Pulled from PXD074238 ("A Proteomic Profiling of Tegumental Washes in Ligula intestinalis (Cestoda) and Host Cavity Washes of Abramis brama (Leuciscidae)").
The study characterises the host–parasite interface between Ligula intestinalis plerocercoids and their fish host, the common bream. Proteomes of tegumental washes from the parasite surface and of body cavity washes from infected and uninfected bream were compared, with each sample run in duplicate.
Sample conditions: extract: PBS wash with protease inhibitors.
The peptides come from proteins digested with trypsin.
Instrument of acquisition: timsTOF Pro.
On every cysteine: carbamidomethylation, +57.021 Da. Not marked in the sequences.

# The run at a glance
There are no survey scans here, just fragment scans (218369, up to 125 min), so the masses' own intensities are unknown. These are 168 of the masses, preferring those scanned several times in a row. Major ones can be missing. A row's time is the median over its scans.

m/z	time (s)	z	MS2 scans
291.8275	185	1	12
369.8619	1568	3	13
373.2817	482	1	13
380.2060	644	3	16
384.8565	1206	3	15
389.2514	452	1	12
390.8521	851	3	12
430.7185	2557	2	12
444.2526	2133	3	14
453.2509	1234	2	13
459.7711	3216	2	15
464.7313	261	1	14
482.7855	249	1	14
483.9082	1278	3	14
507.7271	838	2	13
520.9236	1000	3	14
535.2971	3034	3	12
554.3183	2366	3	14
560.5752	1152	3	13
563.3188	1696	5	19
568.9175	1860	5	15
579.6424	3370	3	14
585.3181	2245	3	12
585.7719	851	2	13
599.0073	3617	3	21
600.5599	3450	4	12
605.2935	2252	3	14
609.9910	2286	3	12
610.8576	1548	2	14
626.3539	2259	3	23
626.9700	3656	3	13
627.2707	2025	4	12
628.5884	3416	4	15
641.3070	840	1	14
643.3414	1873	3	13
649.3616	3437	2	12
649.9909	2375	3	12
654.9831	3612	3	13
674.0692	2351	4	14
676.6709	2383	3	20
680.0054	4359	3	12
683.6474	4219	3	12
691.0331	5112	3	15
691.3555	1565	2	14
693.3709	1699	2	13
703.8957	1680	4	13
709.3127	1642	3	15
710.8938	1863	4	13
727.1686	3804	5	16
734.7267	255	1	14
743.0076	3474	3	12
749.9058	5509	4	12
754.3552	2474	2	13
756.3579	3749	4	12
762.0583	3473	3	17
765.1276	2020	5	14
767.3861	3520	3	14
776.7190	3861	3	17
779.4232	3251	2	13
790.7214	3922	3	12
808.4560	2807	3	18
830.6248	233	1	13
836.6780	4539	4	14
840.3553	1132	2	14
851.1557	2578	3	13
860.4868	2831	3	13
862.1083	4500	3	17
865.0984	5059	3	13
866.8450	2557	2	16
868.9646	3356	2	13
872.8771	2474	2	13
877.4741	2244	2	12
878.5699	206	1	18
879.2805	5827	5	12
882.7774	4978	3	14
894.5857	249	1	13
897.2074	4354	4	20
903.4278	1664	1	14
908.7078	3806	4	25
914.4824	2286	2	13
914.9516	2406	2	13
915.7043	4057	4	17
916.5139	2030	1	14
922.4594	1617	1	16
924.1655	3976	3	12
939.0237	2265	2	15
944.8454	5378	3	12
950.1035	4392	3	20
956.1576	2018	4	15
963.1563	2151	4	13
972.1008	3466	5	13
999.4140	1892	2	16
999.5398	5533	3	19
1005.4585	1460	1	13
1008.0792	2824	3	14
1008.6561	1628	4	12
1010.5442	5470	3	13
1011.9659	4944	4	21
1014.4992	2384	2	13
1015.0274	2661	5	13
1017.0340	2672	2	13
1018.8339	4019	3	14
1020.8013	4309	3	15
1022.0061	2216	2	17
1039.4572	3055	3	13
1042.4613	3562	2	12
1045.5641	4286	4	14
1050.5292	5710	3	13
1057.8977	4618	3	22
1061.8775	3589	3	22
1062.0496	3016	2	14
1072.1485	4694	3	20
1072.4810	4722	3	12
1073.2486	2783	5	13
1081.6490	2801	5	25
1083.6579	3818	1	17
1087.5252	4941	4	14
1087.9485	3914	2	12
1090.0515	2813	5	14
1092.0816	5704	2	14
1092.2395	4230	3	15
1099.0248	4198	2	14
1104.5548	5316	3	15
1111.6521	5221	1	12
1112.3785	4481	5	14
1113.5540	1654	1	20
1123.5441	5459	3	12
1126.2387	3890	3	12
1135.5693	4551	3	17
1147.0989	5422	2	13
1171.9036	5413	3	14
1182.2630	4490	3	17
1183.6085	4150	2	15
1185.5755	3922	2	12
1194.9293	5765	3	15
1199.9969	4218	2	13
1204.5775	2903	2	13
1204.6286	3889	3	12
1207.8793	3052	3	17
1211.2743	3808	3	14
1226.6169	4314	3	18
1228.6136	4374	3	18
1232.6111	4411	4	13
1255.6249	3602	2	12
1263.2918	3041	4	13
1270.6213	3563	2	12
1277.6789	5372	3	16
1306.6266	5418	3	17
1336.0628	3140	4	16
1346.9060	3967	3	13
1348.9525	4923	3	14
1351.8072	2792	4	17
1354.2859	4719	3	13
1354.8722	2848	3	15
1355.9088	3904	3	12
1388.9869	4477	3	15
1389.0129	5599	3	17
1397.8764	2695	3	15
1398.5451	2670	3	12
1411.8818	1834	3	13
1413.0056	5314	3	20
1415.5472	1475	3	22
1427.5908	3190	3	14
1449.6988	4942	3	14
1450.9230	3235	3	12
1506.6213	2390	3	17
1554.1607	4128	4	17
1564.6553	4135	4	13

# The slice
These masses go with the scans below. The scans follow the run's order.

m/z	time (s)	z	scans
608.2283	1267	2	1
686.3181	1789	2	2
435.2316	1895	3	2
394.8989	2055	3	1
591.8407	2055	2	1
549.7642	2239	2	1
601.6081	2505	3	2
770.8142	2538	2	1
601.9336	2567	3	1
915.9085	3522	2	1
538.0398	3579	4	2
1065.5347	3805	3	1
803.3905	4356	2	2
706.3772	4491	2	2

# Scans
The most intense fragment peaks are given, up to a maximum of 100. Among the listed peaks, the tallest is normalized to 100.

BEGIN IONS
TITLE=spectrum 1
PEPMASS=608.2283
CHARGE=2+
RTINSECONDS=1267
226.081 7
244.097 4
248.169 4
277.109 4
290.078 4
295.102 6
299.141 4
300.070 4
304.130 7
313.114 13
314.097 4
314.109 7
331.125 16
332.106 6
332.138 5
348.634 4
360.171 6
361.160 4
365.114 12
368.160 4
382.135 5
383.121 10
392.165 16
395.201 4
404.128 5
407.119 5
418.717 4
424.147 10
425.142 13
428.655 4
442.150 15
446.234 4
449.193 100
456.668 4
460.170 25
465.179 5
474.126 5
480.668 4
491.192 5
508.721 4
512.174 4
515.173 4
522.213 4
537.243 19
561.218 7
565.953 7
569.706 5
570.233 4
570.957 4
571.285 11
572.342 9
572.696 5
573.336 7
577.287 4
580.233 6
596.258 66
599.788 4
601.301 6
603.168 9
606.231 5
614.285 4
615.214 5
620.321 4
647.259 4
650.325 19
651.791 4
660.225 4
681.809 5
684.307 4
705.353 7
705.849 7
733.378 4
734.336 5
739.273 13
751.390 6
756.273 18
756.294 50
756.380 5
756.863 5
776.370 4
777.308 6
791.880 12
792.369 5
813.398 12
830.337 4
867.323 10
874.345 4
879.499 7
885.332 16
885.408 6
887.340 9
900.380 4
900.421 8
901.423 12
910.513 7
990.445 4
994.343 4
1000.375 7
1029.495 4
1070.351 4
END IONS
Proposed sequence: (ac)-SSNECFGCGR
Posterior probability: 0.95
Assigned peaks:
EC internal 290.078
b3-18 313.114
b3-17 314.097
b3 331.125
y3 392.165
b4-18 442.150
y4 449.193
b4 460.170
y8-18^2 491.192
y5 596.258
b5-17 603.168
y6-17 739.273
y6 756.294
y7-18 867.323
y7 885.332

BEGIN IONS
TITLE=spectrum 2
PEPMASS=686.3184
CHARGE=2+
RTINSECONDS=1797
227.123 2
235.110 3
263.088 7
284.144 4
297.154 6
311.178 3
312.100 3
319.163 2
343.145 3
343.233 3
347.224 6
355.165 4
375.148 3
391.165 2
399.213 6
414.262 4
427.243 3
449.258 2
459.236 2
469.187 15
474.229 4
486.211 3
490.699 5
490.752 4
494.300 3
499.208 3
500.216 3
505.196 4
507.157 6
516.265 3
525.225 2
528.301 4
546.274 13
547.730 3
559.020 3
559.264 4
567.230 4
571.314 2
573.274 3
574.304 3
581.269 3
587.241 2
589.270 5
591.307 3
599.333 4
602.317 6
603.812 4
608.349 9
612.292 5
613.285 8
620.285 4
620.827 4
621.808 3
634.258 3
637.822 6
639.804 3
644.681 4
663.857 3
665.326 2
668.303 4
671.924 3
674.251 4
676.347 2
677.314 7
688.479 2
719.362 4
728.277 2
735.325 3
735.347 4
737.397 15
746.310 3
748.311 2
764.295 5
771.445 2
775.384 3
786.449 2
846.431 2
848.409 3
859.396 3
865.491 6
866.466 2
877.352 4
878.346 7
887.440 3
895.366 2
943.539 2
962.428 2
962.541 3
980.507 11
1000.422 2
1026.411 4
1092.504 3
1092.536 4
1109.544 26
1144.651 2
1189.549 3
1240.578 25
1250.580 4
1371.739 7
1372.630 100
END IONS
Proposed sequence: MMEDKENFLSK
Posterior probability: 0.99
Assigned peaks:
b2 263.088
y3 347.224
y8^2 490.752
y4 494.300
b4 507.157
y9-18^2 546.274
y5-17 591.307
y5 608.349
y10-17^2 612.292
p-18^2 677.314
y6-18 719.362
y6 737.397
b6 764.295
y7 865.491
b7 878.346
y8 980.507
y9-17 1092.536
y9 1109.544
y10 1240.578

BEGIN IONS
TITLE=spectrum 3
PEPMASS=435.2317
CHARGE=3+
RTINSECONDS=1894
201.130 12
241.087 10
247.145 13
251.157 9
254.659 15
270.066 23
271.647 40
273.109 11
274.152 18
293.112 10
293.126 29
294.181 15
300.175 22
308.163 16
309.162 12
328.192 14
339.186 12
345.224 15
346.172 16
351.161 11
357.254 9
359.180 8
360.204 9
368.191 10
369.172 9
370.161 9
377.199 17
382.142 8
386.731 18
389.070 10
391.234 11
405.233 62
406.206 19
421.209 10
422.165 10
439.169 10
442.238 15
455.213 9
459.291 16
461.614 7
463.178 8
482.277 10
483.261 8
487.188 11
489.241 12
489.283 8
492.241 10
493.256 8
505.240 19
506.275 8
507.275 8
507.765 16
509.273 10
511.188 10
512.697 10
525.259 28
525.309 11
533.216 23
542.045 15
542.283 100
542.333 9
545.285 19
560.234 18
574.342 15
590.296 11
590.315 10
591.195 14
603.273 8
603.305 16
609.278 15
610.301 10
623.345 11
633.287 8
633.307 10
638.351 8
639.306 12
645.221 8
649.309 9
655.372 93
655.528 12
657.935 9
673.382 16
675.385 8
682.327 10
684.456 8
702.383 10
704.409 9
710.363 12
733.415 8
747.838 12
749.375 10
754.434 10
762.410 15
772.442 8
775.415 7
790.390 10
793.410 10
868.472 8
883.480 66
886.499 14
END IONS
Proposed sequence: KYEEVLHMVR
Posterior probability: 0.99
Assigned peaks:
y4^2 271.647
b2-18 274.152
y5^2 328.192
y3 405.233
b3 421.209
y7^2 442.238
y4-17 525.259
b4-17 533.216
y4 542.283
y5-17 638.351
b5 649.309
y5 655.372
y6 754.434
b6 762.410
y7 883.480

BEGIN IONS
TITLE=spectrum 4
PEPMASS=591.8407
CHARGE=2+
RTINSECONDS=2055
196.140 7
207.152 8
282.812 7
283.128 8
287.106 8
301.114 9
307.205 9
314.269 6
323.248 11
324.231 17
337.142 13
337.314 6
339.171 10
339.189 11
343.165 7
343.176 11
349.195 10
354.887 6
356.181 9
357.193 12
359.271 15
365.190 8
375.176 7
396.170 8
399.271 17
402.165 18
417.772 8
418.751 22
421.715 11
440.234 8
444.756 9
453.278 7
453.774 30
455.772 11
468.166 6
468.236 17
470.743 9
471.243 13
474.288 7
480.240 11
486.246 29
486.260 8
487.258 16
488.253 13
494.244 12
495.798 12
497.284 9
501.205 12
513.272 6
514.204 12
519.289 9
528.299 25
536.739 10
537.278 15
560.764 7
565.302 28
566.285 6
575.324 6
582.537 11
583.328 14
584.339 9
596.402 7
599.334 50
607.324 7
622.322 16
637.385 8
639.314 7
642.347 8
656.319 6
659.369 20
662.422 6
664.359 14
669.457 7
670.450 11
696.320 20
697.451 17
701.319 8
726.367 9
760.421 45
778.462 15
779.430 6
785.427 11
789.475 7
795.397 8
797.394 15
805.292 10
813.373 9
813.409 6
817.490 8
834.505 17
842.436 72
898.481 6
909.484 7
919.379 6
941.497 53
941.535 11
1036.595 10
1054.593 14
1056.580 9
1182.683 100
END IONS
Proposed sequence: KLVGWLHAMK
Posterior probability: 0.99
Assigned peaks:
b3-18 323.248
b3-17 324.231
VGW internal 343.176
y3 349.195
GWL internal 357.193
y7^2 421.715
b8-17^2 444.756
b8^2 453.278
y4 486.246
y9-17^2 519.289
p-17^2 583.328
y5 599.334
b6 697.451
y6 785.427
b7-17 817.490
b7 834.505
y7 842.436
y8 941.497
b9 1036.595
y9 1054.593
p 1182.683

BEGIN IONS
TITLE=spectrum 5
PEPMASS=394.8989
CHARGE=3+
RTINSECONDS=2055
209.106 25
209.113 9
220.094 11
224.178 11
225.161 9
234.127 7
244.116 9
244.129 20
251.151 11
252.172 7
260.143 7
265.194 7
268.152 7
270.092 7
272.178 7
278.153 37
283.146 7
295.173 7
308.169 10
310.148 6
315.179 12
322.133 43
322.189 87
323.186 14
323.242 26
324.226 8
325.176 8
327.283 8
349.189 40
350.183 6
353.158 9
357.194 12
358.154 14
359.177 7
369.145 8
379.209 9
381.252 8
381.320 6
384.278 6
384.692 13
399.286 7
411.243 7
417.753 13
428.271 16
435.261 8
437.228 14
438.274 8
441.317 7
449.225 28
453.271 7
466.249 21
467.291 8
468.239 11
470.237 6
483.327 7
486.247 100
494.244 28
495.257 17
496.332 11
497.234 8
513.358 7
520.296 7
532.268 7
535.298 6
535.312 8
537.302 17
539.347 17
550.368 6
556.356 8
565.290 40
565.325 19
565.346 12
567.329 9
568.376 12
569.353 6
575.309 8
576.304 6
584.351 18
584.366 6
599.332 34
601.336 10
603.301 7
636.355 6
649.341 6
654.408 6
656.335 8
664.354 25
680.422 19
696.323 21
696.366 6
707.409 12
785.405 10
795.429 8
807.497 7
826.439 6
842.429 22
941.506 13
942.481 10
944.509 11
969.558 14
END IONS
Same neutral mass as scan 4, in a different charge state and at about the same time. Shared peaks include scan 4's b8^2, y3, y4, y5, y7 and y8.
Proposed sequence: KLVGWLHAMK
Posterior probability: 0.99
Assigned peaks:
b2-18 224.178
b2-17 225.161
y2-18 260.143
y2 278.153
LHA internal 322.189
b3-18 323.242
b3-17 324.226
y3 349.189
GWL internal 357.194
b4-17 381.252
y6-17^2 384.692
b7^2 417.753
WLH internal 437.228
b8^2 453.271
y4-18 468.239
y4 486.247
a5 556.356
b5-17 567.329
b5 584.351
y5 599.332
b6-17 680.422
y6 785.405
y7 842.429
y8 941.506

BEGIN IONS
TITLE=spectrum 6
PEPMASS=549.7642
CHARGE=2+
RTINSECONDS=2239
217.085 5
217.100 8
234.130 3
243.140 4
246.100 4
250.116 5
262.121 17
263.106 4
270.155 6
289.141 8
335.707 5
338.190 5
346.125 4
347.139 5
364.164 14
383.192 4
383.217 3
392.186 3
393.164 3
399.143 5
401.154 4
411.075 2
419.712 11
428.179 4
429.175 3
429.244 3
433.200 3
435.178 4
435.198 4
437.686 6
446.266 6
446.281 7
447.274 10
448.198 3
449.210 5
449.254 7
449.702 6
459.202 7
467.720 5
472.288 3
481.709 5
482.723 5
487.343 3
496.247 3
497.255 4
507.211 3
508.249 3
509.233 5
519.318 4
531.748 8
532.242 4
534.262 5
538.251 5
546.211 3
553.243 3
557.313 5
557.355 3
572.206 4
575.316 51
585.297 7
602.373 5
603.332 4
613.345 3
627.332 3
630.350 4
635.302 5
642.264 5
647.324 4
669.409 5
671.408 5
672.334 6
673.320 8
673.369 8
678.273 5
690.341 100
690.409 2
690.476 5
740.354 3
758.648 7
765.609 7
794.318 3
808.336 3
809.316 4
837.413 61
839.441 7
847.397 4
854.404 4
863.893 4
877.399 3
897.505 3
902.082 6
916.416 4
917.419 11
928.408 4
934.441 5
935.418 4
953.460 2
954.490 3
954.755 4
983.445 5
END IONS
Proposed sequence: FNFDQ(deam)TAVR
Posterior probability: 0.98
Assigned peaks:
b2 262.121
DQ(deam)T internal 346.125
y4-17 429.244
y4 446.266
y8-17^2 467.720
y5-18 557.313
y5 575.316
y6-18 672.334
y6-17 673.320
y6 690.341
y7 837.413
y8-17 934.441

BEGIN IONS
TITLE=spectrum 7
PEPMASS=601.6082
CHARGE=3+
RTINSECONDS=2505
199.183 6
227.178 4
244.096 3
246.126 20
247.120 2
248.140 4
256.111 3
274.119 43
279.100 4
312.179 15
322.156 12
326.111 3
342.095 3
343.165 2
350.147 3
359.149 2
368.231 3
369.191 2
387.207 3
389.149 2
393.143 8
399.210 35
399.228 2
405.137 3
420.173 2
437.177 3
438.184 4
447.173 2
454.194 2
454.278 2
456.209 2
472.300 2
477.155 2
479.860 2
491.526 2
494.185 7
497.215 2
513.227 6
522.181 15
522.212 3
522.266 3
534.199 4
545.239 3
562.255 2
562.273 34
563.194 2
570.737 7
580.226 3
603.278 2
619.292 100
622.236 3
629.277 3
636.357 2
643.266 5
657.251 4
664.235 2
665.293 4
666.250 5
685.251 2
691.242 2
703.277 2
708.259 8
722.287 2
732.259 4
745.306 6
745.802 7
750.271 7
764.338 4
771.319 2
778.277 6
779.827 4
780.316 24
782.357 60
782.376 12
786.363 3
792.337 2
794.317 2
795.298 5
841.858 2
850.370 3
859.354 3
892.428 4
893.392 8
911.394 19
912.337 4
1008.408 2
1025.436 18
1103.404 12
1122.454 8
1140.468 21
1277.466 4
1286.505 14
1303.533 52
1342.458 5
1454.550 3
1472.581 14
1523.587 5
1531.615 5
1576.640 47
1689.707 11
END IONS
Proposed sequence: LISWYDNEYGYSHR
Posterior probability: 0.99
Assigned peaks:
a2 199.183
b2 227.178
SW internal 274.119
y2 312.179
WY-28 internal 322.156
WY internal 350.147
YDN internal 393.143
y3 399.210
y7^2 456.209
y8^2 513.227
YDNE internal 522.181
y4-17 545.239
y4 562.273
y9^2 570.737
y5 619.292
y10-18^2 643.266
y11^2 745.306
y11^2 M+1 745.802
y6-18 764.338
y12-18^2 779.827
y12-17^2 780.316
y6 782.357
b7 892.428
y7-18 893.392
y7 911.394
y8-17 1008.408
y8 1025.436
y9-18 1122.454
y9 1140.468
y10-17 1286.505
y10 1303.533
y11-17 1472.581
y12 1576.640
y13 1689.707

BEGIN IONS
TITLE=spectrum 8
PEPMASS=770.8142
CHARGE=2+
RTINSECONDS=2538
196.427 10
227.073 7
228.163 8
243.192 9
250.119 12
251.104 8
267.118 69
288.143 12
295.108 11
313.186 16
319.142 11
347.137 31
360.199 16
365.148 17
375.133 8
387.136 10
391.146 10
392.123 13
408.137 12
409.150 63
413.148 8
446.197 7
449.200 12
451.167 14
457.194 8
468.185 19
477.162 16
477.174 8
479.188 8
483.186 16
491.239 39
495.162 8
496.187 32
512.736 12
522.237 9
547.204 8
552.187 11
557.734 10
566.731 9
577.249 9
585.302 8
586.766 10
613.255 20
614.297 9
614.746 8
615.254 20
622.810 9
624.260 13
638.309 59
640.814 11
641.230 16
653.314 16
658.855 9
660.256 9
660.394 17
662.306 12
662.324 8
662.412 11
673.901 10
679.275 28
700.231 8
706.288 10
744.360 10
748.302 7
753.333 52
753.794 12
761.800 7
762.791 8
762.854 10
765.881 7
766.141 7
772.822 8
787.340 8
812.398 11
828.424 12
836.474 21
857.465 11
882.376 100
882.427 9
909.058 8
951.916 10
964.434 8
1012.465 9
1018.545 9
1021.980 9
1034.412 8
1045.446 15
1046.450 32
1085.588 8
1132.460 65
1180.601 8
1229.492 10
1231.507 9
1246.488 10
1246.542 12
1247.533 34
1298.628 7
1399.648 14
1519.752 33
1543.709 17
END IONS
Proposed sequence: MYNSYEDFMANR
Posterior probability: 0.99
Assigned peaks:
a2 267.118
b2 295.108
YNS-18 internal 347.137
y3 360.199
YNS internal 365.148
b3-18 391.146
b3-17 392.123
YED internal 408.137
b3 409.150
y4 491.239
b4 496.187
y9-18^2 557.734
y9^2 566.731
y10-18^2 614.746
y10-17^2 615.254
y5 638.309
b5-18 641.230
y6 753.333
p-18^2 761.800
y7 882.376
y8 1045.446
y9 1132.460
y10-17 1229.492

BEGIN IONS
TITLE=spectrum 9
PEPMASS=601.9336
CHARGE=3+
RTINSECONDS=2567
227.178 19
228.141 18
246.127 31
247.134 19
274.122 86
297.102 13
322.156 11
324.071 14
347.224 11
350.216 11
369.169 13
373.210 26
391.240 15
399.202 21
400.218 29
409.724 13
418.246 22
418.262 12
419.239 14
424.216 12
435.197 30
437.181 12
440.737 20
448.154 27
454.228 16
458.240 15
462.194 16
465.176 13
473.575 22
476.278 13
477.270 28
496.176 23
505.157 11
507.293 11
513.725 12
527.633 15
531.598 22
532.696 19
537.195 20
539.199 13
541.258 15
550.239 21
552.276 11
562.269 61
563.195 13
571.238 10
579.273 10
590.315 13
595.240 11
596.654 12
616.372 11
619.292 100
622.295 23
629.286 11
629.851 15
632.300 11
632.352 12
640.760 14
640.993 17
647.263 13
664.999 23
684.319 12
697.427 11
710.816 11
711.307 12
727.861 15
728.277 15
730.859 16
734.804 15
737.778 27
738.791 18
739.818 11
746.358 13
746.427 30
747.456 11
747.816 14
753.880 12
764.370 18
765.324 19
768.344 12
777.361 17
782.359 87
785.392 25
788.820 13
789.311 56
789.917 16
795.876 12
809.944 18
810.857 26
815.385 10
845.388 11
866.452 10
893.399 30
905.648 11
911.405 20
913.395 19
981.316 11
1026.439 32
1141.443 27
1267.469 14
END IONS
Against scan 7, this peptide measures about 0.98 Da heavier. The peaks in common include scan 7's b2, y3, y4, y5, y6 and y7. Moved by the same mass, divided by the ion's charge: scan 7's b7 to 893.399, y8^2 to 513.725, y9 to 1141.443, y9^2 to 571.238.
Proposed sequence: LISWYDN(deam)EYGYSHR
Posterior probability: 0.99
Assigned peaks:
b2 227.178
y3 399.202
SWY internal 437.181
WYD internal 465.176
y8^2 513.725
y4 562.269
y9^2 571.238
y5 619.292
y6-17 765.324
y6 782.359
y12^2 789.311
b7 893.399
y7 911.405
y8 1026.439
y9 1141.443

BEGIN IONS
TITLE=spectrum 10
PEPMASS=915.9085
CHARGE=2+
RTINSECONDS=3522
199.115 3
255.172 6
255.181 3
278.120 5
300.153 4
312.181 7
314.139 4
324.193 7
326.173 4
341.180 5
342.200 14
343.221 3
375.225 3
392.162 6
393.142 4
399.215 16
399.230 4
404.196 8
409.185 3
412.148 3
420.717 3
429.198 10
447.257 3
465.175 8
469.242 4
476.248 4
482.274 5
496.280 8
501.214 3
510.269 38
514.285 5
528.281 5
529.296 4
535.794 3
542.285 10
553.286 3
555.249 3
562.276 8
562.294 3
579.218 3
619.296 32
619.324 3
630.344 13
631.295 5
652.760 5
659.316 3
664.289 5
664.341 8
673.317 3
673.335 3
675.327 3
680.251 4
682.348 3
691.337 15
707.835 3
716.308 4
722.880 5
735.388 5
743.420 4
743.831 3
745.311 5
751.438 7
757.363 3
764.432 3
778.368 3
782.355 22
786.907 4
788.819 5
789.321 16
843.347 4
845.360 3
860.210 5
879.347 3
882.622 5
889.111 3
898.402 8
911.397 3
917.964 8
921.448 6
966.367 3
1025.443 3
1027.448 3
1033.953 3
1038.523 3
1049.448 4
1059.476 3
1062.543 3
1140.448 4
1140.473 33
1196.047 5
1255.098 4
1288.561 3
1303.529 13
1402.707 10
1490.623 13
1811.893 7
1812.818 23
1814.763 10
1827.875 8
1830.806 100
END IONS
Against scan 7, the neutral mass is about 28.00 Da heavier. The peaks in common include that scan's y4, y5, y6, y7, y8, y9, y10 and y11^2. Moved by the same mass: scan 7's b2 to 255.172.
Proposed sequence: (fo)-LISWYDNEYGYSHR
Posterior probability: 0.90
Assigned peaks:
b2 255.172
y2 312.181
b3-18 324.193
b3 342.200
YDN internal 393.142
y3 399.215
WYD internal 465.175
b4-18 510.269
b4 528.281
y4 562.276
WYDN internal 579.218
y5 619.296
b5-18 673.335
b5 691.337
y11^2 745.311
y6 782.355
y12^2 788.819
y13^2 845.360
y7 911.397
y8 1025.443
b8 1049.448
y9 1140.473
y10 1303.529
p 1830.806

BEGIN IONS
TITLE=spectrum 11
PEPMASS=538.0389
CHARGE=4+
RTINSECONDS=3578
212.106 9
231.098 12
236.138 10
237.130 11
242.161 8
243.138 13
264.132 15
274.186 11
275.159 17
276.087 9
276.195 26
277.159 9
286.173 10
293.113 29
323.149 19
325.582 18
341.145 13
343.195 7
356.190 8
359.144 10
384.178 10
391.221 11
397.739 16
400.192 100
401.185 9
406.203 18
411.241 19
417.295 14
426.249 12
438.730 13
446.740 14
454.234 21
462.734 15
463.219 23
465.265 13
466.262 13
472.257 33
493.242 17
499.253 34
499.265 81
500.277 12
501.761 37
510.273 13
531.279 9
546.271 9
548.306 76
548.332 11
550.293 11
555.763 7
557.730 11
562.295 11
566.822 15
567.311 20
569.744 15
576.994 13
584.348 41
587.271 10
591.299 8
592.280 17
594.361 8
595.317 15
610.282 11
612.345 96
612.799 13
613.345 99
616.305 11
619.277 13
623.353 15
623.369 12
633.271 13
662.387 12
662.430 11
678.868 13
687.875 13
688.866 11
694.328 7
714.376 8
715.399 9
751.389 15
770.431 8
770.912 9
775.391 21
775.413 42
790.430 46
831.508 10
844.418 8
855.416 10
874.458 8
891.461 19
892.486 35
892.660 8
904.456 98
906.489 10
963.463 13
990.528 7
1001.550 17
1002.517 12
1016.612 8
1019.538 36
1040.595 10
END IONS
Proposed sequence: RQDVIYELIQTEIHHVR
Posterior probability: 0.50
Competing matches: RQDVIYELIQTELHHVR - 0.50
Assigned peaks, assuming the first:
y2 274.186
IQT internal 343.195
b3 400.192
y3 411.241
b4 499.265
b8-18^2 500.277
y8-17^2 501.761
y8^2 510.273
y4-17 531.279
y4 548.306
y9^2 566.822
a5 584.348
b5-17 595.317
b5 612.345
y10^2 623.353
y11-18^2 678.868
y11^2 687.875
b6 775.413
y6 790.430
y7-17 874.458
b7 904.456
y8-17 1002.517
y8 1019.538

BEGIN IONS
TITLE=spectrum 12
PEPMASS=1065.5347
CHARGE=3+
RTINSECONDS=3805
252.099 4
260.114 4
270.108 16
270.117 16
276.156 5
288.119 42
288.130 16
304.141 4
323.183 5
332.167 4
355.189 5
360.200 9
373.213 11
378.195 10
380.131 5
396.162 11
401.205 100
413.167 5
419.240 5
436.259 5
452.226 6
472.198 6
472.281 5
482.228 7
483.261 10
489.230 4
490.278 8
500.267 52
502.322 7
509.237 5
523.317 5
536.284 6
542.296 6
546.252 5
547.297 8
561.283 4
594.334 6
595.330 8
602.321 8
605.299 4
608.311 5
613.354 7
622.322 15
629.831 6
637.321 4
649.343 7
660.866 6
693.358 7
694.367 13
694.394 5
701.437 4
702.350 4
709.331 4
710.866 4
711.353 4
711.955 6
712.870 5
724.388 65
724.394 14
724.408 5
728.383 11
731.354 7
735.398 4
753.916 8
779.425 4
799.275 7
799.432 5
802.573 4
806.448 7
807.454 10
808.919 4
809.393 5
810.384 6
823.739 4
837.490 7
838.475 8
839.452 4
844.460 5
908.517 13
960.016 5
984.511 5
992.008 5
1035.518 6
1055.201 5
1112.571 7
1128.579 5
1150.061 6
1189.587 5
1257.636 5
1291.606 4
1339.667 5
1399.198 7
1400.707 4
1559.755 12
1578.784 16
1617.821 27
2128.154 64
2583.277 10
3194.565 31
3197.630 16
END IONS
Proposed sequence: (fo)-TTGIVLDAGDGVTHNVPVYEGYALPHAIMR
Posterior probability: 0.90
Assigned peaks:
b3-18 270.108
b3 288.119
b4 401.205
y3 419.240
VTHN internal 452.226
a5 472.281
y4 490.278
b5 500.267
y9^2 536.284
b6 613.354
y12-17^2 702.350
y12^2 710.866
y6 724.394
b7 728.383
b15-18^2 731.354
b8 799.432
y14^2 808.919
y7 837.490
y8 908.517
y20^2 1112.571
y10 1128.579
y22-18^2 1189.587
y11 1257.636
y24^2 1291.606
y25-17^2 1339.667
b16 1578.784

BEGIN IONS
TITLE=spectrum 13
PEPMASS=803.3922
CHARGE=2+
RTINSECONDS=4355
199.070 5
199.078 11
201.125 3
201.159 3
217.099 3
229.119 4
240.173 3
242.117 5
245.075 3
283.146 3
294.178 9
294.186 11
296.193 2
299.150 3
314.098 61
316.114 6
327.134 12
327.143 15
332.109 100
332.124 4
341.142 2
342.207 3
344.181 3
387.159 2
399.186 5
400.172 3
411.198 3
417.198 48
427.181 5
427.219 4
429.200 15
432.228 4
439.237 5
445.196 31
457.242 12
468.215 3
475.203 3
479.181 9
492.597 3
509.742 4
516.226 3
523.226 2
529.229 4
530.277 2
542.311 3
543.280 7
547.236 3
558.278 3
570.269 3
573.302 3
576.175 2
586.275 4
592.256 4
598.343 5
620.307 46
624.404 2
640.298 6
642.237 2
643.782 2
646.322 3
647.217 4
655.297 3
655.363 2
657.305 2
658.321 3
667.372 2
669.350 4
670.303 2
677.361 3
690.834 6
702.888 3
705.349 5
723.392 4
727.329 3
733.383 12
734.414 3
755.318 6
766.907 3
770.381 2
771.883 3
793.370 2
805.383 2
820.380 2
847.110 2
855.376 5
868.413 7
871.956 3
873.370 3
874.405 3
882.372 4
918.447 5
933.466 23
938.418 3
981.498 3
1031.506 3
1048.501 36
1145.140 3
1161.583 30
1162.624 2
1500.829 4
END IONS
Proposed sequence: DTDIIDEAIYYFK
Posterior probability: 0.99
Assigned peaks:
b2-18 199.070
DI-28 internal 201.125
DI internal 229.119
DE internal 245.075
y2 294.178
b3-18 314.098
DEA internal 316.114
YY internal 327.134
b3 332.109
a4 417.198
b4-18 427.181
IDEA internal 429.200
y3-18 439.237
b4 445.196
y3 457.242
b5 558.278
y4 620.307
b6-18 655.297
y5 733.383
b8-18 855.376
b8 873.370
y7 933.466
y8 1048.501
y9 1161.583

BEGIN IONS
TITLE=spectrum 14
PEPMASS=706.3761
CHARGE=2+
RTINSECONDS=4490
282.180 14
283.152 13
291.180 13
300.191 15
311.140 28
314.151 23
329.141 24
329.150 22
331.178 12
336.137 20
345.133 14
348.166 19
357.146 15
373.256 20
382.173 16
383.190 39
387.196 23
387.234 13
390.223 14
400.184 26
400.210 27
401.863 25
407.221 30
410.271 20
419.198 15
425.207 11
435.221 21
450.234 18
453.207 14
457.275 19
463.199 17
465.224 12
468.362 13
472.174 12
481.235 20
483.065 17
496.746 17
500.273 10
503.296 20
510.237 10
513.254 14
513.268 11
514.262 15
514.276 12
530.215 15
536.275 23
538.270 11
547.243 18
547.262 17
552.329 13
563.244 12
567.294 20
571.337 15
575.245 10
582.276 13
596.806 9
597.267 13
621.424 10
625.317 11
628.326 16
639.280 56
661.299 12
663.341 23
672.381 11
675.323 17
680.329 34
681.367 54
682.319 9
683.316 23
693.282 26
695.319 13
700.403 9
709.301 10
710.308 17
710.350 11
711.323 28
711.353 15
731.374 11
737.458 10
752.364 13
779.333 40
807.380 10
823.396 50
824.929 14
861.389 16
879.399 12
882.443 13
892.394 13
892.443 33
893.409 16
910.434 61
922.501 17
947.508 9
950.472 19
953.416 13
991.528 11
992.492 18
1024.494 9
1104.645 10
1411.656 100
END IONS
Proposed sequence: YFAQEAISVLSLA
Posterior probability: 0.99
Assigned peaks:
b2 311.140
b3 382.173
b4 510.237
b5 639.280
b7 823.396
a8 882.443
b8-17 893.409
b8 910.434

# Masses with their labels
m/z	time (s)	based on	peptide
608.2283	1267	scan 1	(ac)-SSNECFGCGR
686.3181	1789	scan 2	MMEDKENFLSK
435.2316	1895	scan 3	KYEEVLHMVR
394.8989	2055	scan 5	KLVGWLHAMK
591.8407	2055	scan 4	KLVGWLHAMK
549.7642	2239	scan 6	FNFDQ(deam)TAVR
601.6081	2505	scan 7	LISWYDNEYGYSHR
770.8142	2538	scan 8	MYNSYEDFMANR
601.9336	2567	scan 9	LISWYDN(deam)EYGYSHR
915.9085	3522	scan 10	(fo)-LISWYDNEYGYSHR
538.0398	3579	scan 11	RQDVIYELIQTEIHHVR (I or L uncertain)
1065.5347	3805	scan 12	(fo)-TTGIVLDAGDGVTHNVPVYEGYALPHAIMR
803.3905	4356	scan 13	DTDIIDEAIYYFK
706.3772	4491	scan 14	YFAQEAISVLSLA